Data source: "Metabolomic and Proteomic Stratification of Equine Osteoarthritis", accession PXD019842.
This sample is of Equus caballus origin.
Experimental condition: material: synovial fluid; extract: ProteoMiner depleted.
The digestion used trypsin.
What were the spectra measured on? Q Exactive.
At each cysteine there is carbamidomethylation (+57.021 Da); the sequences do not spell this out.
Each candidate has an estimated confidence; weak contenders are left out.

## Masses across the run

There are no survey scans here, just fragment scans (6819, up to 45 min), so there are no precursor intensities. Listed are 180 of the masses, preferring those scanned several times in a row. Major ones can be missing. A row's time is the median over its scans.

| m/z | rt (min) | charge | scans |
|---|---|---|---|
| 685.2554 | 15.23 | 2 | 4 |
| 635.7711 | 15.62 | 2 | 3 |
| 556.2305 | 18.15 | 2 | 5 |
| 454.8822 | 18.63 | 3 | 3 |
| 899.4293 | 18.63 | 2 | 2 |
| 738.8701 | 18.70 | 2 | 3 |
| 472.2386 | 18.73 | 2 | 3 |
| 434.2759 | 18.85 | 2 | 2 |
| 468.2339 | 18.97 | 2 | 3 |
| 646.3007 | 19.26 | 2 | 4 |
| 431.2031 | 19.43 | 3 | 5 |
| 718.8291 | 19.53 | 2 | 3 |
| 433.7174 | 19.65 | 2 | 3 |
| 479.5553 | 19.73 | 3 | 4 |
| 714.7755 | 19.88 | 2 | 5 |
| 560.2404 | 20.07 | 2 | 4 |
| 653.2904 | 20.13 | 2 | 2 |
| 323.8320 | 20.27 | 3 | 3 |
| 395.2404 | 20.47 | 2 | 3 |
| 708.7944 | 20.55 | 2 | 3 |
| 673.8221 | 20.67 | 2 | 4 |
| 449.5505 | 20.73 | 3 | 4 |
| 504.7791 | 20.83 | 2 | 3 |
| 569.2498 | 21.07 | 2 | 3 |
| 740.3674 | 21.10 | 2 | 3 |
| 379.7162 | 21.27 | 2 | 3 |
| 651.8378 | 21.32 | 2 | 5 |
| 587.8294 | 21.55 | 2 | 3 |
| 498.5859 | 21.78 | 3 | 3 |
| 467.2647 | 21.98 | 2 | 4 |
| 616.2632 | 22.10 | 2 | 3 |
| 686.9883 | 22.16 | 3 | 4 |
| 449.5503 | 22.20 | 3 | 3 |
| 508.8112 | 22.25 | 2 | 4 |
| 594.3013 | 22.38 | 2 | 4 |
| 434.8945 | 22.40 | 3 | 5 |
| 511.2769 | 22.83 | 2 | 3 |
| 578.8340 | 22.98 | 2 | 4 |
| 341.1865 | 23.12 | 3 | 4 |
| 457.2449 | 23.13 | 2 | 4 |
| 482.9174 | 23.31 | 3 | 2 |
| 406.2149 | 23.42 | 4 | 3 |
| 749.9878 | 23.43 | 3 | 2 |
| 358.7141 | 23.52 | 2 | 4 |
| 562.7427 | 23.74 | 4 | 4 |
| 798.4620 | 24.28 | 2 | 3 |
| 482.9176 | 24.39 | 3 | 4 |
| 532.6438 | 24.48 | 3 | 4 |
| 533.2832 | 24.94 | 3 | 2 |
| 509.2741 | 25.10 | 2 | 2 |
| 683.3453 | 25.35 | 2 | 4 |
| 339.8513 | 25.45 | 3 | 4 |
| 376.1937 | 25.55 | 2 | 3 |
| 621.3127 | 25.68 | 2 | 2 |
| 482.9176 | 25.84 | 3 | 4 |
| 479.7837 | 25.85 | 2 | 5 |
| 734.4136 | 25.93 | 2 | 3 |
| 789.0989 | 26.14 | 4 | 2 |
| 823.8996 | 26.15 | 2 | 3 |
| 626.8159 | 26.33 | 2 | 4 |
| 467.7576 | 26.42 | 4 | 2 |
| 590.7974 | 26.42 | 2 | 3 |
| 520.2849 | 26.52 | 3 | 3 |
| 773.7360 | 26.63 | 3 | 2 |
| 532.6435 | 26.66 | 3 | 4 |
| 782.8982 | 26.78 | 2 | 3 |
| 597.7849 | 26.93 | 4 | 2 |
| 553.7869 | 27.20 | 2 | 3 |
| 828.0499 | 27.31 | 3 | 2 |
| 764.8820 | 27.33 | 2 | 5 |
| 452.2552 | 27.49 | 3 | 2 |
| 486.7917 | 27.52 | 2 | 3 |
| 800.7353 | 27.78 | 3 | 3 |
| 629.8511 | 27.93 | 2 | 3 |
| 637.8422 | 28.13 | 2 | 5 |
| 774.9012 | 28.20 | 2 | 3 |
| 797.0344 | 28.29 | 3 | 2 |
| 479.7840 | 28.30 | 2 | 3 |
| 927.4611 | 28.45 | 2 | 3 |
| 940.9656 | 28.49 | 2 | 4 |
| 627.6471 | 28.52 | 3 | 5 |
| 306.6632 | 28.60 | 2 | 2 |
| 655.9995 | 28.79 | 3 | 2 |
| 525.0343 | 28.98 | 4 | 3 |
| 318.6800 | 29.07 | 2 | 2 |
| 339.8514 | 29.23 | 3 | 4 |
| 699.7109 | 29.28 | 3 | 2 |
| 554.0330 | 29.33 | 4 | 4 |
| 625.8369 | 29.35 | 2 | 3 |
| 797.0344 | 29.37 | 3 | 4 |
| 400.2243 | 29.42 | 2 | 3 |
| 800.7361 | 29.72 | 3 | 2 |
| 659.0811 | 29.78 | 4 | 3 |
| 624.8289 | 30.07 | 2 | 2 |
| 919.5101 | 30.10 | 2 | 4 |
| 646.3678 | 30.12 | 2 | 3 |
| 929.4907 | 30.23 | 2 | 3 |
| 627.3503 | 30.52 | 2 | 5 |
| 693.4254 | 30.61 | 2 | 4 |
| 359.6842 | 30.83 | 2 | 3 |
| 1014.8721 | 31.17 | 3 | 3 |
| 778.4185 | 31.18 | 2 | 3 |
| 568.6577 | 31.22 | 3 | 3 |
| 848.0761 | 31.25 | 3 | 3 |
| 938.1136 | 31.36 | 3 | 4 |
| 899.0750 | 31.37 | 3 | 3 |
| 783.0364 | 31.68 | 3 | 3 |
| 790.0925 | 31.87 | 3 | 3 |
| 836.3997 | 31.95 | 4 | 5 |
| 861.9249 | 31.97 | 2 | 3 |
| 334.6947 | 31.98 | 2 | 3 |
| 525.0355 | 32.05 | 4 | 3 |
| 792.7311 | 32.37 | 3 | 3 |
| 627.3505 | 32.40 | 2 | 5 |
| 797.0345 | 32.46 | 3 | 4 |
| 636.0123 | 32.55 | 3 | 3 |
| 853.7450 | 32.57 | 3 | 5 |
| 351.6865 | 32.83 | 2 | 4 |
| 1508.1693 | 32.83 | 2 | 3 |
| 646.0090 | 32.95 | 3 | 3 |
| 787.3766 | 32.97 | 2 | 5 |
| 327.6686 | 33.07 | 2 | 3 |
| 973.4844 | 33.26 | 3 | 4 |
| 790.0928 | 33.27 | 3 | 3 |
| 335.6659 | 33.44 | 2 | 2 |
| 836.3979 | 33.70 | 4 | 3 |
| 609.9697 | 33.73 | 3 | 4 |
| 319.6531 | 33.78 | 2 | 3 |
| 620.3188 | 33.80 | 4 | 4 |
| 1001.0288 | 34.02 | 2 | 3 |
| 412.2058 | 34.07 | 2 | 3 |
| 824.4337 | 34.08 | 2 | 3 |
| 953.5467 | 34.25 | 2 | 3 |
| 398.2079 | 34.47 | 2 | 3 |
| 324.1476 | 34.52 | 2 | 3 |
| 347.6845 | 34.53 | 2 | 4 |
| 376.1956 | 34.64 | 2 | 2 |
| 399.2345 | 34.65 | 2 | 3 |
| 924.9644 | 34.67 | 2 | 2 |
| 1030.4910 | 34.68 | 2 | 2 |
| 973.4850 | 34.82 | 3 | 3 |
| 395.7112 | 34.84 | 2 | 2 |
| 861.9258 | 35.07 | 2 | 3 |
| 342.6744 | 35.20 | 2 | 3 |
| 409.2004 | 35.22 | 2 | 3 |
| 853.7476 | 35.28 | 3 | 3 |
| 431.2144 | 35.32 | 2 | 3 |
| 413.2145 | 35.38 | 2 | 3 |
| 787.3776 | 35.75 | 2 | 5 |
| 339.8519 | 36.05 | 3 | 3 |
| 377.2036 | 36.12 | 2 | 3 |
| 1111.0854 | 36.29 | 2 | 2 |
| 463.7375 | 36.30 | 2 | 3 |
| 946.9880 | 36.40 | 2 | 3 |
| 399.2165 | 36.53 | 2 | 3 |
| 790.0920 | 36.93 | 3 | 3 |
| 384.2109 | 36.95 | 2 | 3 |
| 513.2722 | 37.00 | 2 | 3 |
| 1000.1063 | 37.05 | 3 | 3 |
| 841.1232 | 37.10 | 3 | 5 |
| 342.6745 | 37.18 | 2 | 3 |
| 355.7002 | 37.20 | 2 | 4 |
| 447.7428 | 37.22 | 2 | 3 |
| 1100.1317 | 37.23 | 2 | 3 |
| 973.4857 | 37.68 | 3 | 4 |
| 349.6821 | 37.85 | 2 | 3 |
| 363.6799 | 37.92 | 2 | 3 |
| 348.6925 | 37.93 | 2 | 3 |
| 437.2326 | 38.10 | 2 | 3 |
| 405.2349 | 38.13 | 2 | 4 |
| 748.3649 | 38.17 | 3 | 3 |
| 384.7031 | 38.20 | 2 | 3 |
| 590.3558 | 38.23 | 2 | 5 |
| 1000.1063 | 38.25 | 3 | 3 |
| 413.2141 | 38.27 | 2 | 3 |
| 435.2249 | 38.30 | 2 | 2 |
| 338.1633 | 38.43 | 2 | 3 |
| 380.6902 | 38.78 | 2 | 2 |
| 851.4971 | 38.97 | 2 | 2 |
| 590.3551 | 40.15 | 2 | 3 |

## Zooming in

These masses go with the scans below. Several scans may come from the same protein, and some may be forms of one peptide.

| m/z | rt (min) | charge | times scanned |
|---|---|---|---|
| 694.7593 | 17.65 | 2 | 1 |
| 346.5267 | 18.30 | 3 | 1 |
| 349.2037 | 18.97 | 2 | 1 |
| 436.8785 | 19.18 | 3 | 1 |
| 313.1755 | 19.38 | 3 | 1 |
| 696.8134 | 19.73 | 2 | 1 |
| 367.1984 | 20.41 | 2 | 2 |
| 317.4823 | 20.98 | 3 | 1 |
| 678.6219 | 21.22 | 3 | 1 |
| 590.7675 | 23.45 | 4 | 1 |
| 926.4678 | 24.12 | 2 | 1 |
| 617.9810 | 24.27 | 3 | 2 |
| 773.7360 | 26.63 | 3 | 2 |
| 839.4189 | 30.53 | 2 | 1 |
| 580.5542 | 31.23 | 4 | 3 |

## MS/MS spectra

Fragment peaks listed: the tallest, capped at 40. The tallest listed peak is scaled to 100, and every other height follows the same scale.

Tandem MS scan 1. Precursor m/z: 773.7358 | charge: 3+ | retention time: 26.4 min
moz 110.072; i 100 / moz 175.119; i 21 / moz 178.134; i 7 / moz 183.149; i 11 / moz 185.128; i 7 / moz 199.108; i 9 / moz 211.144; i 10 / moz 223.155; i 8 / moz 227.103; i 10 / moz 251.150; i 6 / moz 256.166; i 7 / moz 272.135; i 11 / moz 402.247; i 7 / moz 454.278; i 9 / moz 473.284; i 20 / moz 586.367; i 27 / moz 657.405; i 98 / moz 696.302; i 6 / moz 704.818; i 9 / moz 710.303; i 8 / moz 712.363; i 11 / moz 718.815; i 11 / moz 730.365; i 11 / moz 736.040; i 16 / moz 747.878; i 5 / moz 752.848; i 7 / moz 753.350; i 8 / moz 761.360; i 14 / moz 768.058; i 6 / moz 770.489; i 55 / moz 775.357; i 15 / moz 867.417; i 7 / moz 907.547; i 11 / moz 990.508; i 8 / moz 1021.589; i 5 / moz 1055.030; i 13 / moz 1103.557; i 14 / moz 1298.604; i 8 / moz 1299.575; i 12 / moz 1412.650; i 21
First choice: LPESERLPCSENHLALALNR
Confidence: 0.99
Source protein: Albumin (ALB, P35747)
Annotation:
ion	m/z
H immonium	110.07
y1	175.12
a2	183.15
internal LA	185.13
internal PE-CO	199.11
b2	211.14
internal HL-CO	223.16
internal PE	227.10
internal HL	251.15
internal ALA	256.17
y2-NH3	272.14
y3	402.25
y8++	454.28
y4	473.28
y5	586.37
y6	657.41
b6	712.36
y19+++	736.04
y13++	747.88
p-NH3+++	768.06
y7	770.49
b13++	775.36
b15++	867.42
y8	907.55
y17++	990.51
y9	1021.59
y18++	1055.03
y19++	1103.56
b11	1298.60
b12	1412.65

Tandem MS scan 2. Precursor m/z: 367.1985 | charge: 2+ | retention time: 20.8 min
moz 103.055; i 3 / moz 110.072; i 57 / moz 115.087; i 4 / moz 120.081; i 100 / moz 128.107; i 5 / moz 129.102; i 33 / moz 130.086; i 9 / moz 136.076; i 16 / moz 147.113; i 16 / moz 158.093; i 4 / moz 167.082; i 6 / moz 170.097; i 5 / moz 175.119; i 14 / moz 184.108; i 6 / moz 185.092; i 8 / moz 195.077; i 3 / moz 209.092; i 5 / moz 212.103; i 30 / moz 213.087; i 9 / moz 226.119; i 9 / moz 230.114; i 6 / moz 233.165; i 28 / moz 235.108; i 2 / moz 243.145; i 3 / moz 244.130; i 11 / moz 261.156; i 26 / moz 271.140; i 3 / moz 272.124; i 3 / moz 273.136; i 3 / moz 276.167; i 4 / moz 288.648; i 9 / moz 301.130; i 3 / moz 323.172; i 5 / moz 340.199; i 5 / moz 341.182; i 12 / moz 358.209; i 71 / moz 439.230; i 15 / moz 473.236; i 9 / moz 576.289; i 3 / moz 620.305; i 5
First choice: FLPDGGK
Confidence: 0.55
Lower-ranked matches: anything else, 0.45
Source protein: Ribonuclease 3 (DROSHA, F7CCV0), if the peptide is right
Annotation:
ion	m/z
F immonium	120.08
y1-H2O	129.10
y1-NH3	130.09
y1	147.11
internal PD-CO	185.09
internal PD	213.09
a2	233.17
b2-H2O	243.15
y3-NH3	244.13
b2	261.16
b3-H2O	340.20
b3	358.21
b4	473.24

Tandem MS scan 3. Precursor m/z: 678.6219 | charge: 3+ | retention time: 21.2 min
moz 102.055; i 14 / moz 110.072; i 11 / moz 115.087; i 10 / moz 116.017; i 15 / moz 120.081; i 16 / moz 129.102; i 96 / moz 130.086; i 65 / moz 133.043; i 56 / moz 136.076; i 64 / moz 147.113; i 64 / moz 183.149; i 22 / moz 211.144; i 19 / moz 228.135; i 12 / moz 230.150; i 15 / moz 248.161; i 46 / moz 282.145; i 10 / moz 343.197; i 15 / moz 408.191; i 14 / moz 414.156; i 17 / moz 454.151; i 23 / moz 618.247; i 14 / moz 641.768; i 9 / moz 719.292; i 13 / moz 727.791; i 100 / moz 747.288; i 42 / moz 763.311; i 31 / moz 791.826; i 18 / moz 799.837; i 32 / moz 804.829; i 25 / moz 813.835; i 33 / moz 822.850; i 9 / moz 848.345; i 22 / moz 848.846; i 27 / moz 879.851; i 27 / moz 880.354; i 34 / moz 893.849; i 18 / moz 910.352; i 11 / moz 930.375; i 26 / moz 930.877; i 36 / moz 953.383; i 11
First choice: CN(-nh3)RGFEYSERGDATCTK
Confidence: 0.70
Lower-ranked matches: anything else, 0.30
Source protein: Complement factor H (CFH, F7E3H8), if the peptide is right
Annotation:
ion	m/z
E immonium	102.06
F immonium	120.08
y1-H2O	129.10
y1-NH3	130.09
a1	133.04
Y immonium	136.08
y1	147.11
y2-H2O	230.15
y2	248.16
y3	408.19
b3	414.16
b4-NH3	454.15
b5	618.25
b10++	641.77
a6	719.29
b12++	727.79
b6	747.29
b13++	763.31
b14-H2O++	804.83
b14++	813.84
b15++	893.85
b7	910.35

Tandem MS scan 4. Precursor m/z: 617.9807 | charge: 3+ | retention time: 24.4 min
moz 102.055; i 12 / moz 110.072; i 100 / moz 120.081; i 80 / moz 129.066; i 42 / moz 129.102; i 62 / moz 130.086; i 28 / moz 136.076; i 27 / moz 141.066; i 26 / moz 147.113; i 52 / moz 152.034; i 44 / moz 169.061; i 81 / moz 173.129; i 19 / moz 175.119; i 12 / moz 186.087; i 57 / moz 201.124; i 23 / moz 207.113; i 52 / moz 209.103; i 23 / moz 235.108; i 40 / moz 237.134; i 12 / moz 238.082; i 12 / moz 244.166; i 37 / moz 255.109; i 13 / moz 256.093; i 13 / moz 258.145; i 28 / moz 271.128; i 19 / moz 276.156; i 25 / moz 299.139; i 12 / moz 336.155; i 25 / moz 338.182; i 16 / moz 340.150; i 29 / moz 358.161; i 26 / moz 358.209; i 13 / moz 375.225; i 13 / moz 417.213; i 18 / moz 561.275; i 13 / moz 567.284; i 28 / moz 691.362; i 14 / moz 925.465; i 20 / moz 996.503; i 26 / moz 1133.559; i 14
First choice: GQSFVTVHASFGGTTVEK
Confidence: 0.90
Source protein: Complement C3 (C3, A0A9L0RG95)
Annotation:
ion	m/z
E immonium	102.06
H immonium	110.07
F immonium	120.08
y1-H2O	129.10
y1-NH3	130.09
y1	147.11
b2-NH3	169.06
internal VT-CO	173.13
b2	186.09
internal VT	201.12
internal SF-CO	207.11
internal HA	209.10
internal SF	235.11
internal VH	237.13
b3-H2O	255.11
b3-NH3	256.09
y2-H2O	258.15
y2	276.16
internal TVH	338.18
y3	375.23
y11++	567.28
y7	691.36
y9	925.47
y10	996.50
y11	1133.56

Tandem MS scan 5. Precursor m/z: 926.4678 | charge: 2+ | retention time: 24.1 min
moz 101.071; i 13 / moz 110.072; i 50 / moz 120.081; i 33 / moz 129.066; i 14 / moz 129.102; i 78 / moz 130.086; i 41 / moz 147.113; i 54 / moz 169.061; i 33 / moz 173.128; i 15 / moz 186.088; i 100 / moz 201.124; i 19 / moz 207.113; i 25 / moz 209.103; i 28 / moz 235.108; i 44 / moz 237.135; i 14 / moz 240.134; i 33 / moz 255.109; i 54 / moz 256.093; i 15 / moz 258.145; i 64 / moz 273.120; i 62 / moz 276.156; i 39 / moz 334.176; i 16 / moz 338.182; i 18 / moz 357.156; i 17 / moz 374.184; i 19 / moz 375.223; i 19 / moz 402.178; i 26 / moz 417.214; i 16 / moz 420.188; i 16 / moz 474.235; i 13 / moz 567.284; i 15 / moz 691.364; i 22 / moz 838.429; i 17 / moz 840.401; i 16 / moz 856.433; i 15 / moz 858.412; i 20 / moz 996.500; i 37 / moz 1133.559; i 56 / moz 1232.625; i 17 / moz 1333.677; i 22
Same neutral mass as scan 4, at another charge and at about the same time. Recurring here: scan 4's b2, y1, y2, y3, y7, y10, y11 and y11++.
First choice: GQSFVTVHASFGGTTVEK
Confidence: 0.99
Source protein: Complement C3 (C3, A0A9L0RG95)
Annotation:
ion	m/z
Q immonium	101.07
H immonium	110.07
F immonium	120.08
y1-H2O	129.10
y1-NH3	130.09
y1	147.11
b2-NH3	169.06
internal VT-CO	173.13
b2	186.09
internal VT	201.12
internal SF-CO	207.11
internal HA	209.10
internal SF	235.11
internal VH	237.14
b3-H2O	255.11
b3-NH3	256.09
y2-H2O	258.15
b3	273.12
y2	276.16
internal SFV	334.18
internal TVH	338.18
y3	375.22
b4-H2O	402.18
b4	420.19
y11++	567.28
y7	691.36
y8	838.43
b8	856.43
y10	996.50
y11	1133.56
y12	1232.63
y13	1333.68

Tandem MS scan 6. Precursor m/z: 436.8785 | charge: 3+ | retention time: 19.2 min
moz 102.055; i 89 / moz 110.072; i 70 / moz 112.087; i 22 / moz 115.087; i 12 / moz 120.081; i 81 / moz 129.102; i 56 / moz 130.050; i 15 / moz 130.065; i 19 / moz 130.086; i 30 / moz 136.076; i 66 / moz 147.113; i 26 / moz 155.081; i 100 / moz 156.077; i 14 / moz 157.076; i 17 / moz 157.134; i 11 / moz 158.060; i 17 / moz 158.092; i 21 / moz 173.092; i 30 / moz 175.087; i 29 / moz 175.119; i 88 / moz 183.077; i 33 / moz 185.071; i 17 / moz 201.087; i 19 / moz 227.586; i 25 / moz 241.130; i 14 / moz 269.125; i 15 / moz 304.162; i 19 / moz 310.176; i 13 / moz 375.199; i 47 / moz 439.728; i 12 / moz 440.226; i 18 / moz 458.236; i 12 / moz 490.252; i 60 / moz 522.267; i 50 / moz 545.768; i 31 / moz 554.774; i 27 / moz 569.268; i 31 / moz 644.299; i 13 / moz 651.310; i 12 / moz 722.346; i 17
First choice: EAETRAEFAER
Confidence: 0.99
Source protein: Tropomyosin alpha-4 chain (TPM4, P02561)
Annotation:
ion	m/z
a1	102.06
R-NH3 immonium	112.09
F immonium	120.08
y1-NH3	158.09
a2	173.09
y1	175.12
b2-H2O	183.08
b2	201.09
y2	304.16
y3	375.20
y7++	439.73
internal AETR	458.24
y8++	490.25
y4	522.27
y9-H2O++	545.77
y9++	554.77
b5-H2O	569.27
y5	651.31
y6	722.35

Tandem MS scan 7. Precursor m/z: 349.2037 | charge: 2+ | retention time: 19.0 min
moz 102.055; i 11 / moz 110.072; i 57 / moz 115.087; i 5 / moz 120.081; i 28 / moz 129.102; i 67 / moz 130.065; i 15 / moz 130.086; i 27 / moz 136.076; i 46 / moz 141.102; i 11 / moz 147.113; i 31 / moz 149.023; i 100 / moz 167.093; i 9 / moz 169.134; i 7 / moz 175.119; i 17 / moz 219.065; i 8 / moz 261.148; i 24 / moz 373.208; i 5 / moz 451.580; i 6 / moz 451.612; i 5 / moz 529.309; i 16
First choice: unassigned

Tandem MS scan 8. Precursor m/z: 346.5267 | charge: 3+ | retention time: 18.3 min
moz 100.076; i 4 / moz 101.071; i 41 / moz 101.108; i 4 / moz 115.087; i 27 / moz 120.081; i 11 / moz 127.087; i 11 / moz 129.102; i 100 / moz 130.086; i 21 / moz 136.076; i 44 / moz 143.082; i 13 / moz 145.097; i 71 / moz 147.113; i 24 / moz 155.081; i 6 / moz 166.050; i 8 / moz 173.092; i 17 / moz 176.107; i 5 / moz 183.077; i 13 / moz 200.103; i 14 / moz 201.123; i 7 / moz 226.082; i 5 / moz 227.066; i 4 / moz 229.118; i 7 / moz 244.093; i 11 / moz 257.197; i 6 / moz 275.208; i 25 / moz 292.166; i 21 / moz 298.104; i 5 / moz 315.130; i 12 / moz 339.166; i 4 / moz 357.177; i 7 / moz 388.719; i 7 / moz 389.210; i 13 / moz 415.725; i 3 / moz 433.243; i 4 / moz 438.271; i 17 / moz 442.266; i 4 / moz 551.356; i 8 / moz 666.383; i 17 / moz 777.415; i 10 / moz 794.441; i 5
First choice: KKFGVESDK
Confidence: 0.45
Lower-ranked matches: DLYEKNKK, 0.05; anything else, 0.50
Different peptides fit this precursor.
Source protein: Pericentriolar material 1 (PCM1, A0A5F5PVB1), if the peptide is right
Annotation for the first candidate:
ion	m/z
a1	101.11
F immonium	120.08
b2++	129.10
y1-NH3	130.09
y1	147.11
b2	257.20
b7++	388.72

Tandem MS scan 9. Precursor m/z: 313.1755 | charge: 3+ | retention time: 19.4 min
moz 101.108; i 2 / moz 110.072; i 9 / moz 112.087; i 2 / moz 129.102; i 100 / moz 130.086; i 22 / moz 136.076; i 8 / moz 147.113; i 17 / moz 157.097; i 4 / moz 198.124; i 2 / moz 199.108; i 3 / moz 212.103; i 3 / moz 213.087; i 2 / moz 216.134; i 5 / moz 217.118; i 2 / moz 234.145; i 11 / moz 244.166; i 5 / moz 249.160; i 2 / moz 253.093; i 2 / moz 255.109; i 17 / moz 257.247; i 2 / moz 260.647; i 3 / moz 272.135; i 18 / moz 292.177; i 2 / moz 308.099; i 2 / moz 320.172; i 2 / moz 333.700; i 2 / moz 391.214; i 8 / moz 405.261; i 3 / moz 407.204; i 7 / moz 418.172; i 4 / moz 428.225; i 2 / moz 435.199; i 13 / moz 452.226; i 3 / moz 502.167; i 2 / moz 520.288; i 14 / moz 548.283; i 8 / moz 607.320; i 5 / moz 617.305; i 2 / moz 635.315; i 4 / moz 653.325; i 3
First choice: GVDRYISK
Confidence: 0.99
Source protein: Complement C3 (C3, A0A9L0RG95)
Annotation:
ion	m/z
K immonium	101.11
R-NH3 immonium	112.09
a2	129.10
y1-NH3	130.09
Y immonium	136.08
y1	147.11
b2	157.10
y2-H2O	216.13
y2-NH3	217.12
y2	234.15
internal DR	272.14
internal RY-CO	292.18
internal RY	320.17
y5++	333.70
y6++	391.21
b4	428.23
internal DRY	435.20
internal RYIS	520.29
internal DRYI	548.28

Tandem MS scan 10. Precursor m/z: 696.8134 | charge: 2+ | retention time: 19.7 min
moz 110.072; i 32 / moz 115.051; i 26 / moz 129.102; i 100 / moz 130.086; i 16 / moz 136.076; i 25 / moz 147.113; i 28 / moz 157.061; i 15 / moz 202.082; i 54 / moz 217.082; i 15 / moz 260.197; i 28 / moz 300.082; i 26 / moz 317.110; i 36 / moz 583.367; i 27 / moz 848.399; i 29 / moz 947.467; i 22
First choice: SNDEVDDSAAELK
Confidence: 0.99
Source protein: Collagen alpha-3(VI) chain (COL6A3, A0A5F5PTP6)
Annotation:
ion	m/z
y1-H2O	129.10
y1-NH3	130.09
y1	147.11
b2	202.08
y2	260.20
b3-NH3	300.08
b3	317.11
y8	848.40
y9	947.47

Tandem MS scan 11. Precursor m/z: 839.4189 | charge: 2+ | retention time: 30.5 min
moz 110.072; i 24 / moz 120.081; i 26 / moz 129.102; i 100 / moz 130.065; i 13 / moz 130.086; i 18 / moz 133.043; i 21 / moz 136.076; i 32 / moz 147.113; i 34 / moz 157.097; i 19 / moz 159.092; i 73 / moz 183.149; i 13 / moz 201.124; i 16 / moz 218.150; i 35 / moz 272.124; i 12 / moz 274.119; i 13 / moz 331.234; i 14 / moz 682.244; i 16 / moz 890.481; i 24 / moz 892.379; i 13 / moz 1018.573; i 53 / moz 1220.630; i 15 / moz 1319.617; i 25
First choice: GVDWSDPLPVCVIAK with a sodium ion in place of a proton (+21.982 Da); the site is not settled
Confidence: 0.90
Source protein: Complement component 4 binding protein alpha (C4BPA, A0A3Q2HVB6)
Annotation:
ion	m/z
a2	129.10
y1-NH3	130.09
C(cam) immonium	133.04
y1	147.11
b2	157.10
W immonium	159.09
y2-NH3	201.12
y2	218.15
b3	272.12
internal WS	274.12
y3	331.23
b6	682.24
b8	892.38
y11	1220.63

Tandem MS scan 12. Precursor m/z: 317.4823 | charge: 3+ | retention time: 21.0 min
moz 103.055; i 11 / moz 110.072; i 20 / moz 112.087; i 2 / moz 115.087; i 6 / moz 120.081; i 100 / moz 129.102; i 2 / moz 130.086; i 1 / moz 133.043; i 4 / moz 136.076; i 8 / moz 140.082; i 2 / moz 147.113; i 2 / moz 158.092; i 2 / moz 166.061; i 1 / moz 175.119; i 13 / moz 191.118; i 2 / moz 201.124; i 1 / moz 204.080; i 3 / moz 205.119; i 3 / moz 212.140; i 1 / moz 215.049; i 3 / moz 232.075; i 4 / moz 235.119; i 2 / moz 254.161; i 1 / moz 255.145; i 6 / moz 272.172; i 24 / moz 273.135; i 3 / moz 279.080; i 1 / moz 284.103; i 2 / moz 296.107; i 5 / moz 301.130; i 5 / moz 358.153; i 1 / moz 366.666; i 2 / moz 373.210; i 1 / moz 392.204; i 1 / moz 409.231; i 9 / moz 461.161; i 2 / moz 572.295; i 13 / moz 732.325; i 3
First choice: FACYHPR
Confidence: 0.99
Source protein: C4a anaphylatoxin (LOC100059239, A0A9L0R7H5)
Annotation:
ion	m/z
H immonium	110.07
R-NH3 immonium	112.09
F immonium	120.08
C(cam) immonium	133.04
Y immonium	136.08
y1-NH3	158.09
y1	175.12
a2	191.12
internal AC-CO	204.08
y3++	205.12
internal AC	232.08
internal HP	235.12
y2-H2O	254.16
y2-NH3	255.15
y2	272.17
internal YH-CO	273.14
internal YH	301.13
y5-NH3++	358.15
y5++	366.67
y3-NH3	392.20
y3	409.23
internal CYH	461.16
y4	572.30
y5	732.33

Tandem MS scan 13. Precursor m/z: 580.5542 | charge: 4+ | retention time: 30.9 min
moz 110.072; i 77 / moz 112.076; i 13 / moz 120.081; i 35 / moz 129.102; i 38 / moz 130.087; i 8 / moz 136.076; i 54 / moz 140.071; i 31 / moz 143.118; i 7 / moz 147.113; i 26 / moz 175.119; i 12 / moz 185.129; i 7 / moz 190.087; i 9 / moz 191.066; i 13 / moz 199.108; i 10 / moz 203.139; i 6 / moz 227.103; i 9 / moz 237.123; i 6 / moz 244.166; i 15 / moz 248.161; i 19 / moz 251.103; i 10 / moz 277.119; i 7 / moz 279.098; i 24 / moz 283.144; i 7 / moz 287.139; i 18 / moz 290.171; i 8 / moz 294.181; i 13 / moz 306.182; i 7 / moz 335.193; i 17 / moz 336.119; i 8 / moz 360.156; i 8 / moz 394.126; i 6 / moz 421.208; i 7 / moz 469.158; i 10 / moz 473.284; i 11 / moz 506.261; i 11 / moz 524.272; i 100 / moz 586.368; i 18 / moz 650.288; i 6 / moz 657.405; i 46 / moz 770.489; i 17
The same neutral mass as scan 1, in a different charge state, but 4 min later. Shared peaks include that scan's y1, y4, y5, y6 and y7.
First choice: LPESERLPCSENHLALALNR
Confidence: 0.90
Source protein: Albumin (ALB, P35747)
Annotation:
ion	m/z
H immonium	110.07
y1	175.12
y4	473.28
y5	586.37
y6	657.41
y7	770.49

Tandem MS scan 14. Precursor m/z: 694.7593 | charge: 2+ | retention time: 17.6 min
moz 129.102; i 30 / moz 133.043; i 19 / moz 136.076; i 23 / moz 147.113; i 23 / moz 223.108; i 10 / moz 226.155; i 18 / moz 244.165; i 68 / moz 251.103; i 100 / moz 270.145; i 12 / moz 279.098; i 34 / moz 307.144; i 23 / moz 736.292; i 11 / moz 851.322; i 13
First choice: DYVCDGQEDCK
Confidence: 0.99
Source protein: Basement membrane-specific heparan sulfate proteoglycan core protein (HSPG2, F7DMY7)
Annotation:
ion	m/z
y1-H2O	129.10
C(cam) immonium	133.04
Y immonium	136.08
y1	147.11
a2	251.10
b2	279.10
y2	307.14
y6	736.29
y7	851.32

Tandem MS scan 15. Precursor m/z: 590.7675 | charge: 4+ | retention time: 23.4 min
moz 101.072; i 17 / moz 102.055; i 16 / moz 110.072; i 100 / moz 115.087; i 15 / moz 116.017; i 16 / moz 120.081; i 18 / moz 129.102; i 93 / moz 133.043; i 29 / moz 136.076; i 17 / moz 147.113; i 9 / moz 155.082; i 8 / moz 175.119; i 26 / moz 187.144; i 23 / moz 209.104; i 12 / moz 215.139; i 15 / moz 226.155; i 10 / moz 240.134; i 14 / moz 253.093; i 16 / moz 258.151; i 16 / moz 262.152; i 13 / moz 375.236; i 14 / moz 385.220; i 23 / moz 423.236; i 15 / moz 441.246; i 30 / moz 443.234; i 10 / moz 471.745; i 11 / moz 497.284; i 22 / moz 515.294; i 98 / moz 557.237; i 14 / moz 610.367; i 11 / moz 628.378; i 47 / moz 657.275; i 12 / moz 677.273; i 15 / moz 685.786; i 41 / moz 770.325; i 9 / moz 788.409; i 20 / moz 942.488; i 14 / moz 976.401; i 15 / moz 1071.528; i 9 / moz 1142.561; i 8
First choice: no confident match

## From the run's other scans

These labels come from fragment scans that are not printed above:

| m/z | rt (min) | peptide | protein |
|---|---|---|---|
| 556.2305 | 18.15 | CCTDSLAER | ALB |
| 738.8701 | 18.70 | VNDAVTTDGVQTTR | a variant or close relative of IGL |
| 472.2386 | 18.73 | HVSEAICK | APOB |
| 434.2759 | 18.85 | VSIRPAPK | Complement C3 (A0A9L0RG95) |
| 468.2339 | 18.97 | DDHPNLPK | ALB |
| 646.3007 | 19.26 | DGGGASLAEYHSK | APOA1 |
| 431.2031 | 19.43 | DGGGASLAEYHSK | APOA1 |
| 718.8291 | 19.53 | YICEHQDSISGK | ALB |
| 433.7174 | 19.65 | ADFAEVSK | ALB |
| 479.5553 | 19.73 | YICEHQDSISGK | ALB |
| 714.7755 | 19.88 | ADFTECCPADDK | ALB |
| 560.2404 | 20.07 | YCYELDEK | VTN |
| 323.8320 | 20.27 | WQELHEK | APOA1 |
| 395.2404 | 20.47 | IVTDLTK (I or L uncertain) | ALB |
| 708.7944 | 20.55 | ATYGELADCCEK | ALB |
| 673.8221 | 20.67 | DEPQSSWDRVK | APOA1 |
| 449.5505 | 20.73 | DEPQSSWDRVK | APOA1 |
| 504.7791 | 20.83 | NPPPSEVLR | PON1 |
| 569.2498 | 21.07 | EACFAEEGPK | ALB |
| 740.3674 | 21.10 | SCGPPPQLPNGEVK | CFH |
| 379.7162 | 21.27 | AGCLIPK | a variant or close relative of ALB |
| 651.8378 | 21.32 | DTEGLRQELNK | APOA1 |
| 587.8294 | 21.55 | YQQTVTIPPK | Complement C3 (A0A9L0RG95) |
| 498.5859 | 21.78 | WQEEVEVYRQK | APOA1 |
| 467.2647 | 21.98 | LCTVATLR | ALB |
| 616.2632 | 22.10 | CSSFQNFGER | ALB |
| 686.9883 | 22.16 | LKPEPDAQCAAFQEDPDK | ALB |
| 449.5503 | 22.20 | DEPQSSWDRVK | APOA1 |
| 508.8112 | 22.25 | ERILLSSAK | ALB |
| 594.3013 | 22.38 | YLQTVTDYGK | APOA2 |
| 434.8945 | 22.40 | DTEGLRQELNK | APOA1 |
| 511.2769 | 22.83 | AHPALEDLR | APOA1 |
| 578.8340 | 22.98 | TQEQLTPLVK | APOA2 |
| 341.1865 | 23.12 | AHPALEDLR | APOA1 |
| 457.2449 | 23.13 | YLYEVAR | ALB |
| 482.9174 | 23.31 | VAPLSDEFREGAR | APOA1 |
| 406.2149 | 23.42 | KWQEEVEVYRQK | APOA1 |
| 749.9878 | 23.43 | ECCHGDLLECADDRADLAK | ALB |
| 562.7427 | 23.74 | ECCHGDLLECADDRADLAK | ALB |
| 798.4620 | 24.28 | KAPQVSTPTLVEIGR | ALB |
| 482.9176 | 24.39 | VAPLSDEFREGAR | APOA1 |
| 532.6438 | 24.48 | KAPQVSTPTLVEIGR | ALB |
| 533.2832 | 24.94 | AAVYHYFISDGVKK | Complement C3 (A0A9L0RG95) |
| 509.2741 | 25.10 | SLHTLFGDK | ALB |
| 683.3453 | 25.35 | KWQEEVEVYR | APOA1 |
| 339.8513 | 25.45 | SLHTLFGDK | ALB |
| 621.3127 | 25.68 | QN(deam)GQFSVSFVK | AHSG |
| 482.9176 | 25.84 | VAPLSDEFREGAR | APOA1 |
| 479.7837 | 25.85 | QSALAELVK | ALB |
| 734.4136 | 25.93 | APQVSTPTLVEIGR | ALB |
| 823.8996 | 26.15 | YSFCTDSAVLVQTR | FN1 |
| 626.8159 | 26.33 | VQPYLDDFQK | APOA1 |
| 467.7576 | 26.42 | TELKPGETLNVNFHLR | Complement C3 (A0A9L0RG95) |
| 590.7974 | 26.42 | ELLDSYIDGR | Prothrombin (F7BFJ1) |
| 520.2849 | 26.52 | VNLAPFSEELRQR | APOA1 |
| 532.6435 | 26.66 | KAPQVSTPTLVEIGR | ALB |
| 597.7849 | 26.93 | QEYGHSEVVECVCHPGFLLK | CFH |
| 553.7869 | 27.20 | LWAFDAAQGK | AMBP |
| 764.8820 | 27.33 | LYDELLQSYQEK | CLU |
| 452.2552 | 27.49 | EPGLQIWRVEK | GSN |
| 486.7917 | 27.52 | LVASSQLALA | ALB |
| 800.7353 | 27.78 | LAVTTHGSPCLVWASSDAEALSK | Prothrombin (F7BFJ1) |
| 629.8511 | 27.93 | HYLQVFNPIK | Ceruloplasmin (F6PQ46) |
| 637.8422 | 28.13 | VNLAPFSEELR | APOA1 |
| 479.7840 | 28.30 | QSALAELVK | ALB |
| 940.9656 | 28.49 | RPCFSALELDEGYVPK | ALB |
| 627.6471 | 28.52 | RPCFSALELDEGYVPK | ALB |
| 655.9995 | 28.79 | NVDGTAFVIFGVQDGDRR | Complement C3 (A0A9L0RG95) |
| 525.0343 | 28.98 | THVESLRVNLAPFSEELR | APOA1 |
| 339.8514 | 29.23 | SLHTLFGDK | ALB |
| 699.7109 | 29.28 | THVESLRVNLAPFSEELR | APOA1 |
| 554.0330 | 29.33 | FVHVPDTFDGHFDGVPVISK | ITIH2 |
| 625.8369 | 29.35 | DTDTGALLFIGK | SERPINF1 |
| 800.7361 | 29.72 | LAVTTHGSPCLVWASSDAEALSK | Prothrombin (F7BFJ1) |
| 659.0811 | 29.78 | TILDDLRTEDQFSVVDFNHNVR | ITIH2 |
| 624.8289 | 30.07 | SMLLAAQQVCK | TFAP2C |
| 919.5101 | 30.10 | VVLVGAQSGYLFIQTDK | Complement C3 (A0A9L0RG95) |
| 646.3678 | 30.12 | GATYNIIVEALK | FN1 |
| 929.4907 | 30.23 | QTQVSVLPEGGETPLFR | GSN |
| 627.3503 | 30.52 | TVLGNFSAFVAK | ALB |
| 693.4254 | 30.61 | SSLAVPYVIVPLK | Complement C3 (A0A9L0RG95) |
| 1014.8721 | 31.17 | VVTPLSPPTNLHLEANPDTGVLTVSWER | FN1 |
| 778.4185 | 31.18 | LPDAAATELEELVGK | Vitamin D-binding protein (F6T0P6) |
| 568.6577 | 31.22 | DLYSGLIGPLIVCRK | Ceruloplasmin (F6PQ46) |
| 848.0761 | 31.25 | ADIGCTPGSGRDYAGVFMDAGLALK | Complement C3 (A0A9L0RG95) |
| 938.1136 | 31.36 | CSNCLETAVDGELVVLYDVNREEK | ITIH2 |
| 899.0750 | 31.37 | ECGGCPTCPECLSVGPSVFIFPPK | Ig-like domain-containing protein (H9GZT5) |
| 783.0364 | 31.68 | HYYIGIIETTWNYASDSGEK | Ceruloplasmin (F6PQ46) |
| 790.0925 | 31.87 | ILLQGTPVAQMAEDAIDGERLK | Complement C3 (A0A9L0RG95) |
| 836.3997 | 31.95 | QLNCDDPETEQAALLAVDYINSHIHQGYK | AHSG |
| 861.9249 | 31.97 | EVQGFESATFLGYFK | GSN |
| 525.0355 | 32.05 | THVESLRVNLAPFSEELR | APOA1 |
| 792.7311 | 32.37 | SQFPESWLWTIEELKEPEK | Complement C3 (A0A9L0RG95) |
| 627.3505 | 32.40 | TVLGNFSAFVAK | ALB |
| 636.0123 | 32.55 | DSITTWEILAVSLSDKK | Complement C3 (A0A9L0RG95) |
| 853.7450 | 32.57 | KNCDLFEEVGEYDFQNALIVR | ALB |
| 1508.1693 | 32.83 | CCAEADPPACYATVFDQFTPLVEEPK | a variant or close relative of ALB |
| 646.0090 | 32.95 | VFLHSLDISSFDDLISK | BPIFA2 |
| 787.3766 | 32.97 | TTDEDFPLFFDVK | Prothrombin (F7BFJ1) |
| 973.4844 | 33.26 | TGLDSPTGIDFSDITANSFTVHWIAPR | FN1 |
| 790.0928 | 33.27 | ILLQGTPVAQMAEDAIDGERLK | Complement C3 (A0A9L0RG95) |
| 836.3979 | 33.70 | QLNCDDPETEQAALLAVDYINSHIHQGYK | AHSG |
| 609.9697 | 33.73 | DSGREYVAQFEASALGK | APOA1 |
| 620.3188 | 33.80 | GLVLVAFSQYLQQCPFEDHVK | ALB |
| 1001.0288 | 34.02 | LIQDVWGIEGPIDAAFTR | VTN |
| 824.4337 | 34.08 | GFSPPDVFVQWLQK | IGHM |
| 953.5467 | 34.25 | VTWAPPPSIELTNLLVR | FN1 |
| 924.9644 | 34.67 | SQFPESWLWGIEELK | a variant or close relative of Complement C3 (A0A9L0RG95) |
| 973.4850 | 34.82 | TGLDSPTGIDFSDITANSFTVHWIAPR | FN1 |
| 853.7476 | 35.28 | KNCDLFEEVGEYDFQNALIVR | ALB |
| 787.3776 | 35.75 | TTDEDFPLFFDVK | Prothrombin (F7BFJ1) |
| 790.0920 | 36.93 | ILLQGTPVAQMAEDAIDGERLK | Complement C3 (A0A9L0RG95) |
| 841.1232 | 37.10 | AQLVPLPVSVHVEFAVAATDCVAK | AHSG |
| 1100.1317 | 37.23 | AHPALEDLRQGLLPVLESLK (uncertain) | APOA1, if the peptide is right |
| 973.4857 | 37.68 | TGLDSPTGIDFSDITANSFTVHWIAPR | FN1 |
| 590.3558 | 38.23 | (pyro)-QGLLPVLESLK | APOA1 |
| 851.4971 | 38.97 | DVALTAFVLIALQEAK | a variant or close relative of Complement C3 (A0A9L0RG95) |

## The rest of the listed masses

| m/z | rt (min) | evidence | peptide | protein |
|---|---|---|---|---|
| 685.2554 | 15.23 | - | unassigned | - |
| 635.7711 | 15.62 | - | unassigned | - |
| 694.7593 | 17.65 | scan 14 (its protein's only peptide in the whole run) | DYVCDGQEDCK | HSPG2 (rests on one peptide) |
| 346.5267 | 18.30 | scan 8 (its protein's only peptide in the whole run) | KKFGVESDK (only a guess) | PCM1, if the peptide is right (rests on one peptide) |
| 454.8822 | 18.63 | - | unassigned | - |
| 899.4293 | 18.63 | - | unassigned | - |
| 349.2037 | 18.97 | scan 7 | unassigned | - |
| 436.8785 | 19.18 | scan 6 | EAETRAEFAER | TPM4 |
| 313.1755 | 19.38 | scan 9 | GVDRYISK | Complement C3 (A0A9L0RG95) |
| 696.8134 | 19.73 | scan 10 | SNDEVDDSAAELK | COL6A3 |
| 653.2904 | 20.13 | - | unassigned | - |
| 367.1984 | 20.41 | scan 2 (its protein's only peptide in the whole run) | FLPDGGK (uncertain) | DROSHA, if the peptide is right (rests on one peptide) |
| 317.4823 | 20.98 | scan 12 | FACYHPR | C4a anaphylatoxin (A0A9L0R7H5) |
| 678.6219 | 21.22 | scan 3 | CN(-nh3)RGFEYSERGDATCTK (uncertain) | CFH, if the peptide is right |
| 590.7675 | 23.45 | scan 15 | unassigned | - |
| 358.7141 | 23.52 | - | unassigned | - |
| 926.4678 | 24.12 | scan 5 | GQSFVTVHASFGGTTVEK | Complement C3 (A0A9L0RG95) |
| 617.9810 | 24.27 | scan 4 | GQSFVTVHASFGGTTVEK | Complement C3 (A0A9L0RG95) |
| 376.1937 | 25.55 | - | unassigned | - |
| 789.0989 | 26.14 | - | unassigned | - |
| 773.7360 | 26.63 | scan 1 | LPESERLPCSENHLALALNR | ALB |
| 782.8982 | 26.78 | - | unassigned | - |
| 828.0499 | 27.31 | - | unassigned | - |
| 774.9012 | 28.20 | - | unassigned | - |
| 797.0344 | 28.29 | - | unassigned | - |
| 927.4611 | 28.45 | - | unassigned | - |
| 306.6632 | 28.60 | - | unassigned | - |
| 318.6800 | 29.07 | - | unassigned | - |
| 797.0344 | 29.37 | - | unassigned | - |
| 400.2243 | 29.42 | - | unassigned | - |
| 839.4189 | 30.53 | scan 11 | GVDWSDPLPVCVIAK with a sodium ion in place of a proton (+21.982 Da); the site is not settled | C4BPA |
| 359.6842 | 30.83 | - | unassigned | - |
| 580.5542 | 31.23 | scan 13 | LPESERLPCSENHLALALNR | ALB |
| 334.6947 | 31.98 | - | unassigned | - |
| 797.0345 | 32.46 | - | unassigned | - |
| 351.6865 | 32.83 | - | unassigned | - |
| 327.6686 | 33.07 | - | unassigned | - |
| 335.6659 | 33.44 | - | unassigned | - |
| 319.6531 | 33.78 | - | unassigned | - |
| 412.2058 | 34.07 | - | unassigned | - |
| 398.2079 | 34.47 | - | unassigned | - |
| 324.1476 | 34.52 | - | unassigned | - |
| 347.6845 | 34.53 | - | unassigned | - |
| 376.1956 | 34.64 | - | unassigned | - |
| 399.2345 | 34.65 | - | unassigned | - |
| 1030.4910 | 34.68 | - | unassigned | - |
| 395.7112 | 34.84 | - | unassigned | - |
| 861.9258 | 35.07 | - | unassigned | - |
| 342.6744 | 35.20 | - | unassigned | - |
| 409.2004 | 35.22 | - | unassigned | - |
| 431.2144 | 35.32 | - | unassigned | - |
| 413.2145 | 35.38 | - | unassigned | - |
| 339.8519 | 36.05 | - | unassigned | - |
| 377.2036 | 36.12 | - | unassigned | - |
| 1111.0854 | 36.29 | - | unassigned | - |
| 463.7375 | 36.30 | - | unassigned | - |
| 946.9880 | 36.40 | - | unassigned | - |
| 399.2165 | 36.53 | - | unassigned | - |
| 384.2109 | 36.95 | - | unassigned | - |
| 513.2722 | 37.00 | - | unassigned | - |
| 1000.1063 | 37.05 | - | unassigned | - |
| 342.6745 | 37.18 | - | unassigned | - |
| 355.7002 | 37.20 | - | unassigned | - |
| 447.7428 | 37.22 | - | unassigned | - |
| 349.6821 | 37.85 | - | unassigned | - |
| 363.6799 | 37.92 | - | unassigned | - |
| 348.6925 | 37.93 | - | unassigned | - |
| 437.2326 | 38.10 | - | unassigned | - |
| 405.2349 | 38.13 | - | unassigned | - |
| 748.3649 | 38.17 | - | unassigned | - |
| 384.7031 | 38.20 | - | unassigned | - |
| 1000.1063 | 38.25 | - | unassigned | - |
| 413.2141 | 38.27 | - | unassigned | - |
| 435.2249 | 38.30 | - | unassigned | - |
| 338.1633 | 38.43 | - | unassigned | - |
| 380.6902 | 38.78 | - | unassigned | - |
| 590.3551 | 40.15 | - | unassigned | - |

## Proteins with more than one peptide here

- Scans 4, 5 and 9: 2 peptides of Complement C3 (C3, A0A9L0RG95). These scans cover residues 175-192 and 1497-1504 of its 1736 residues.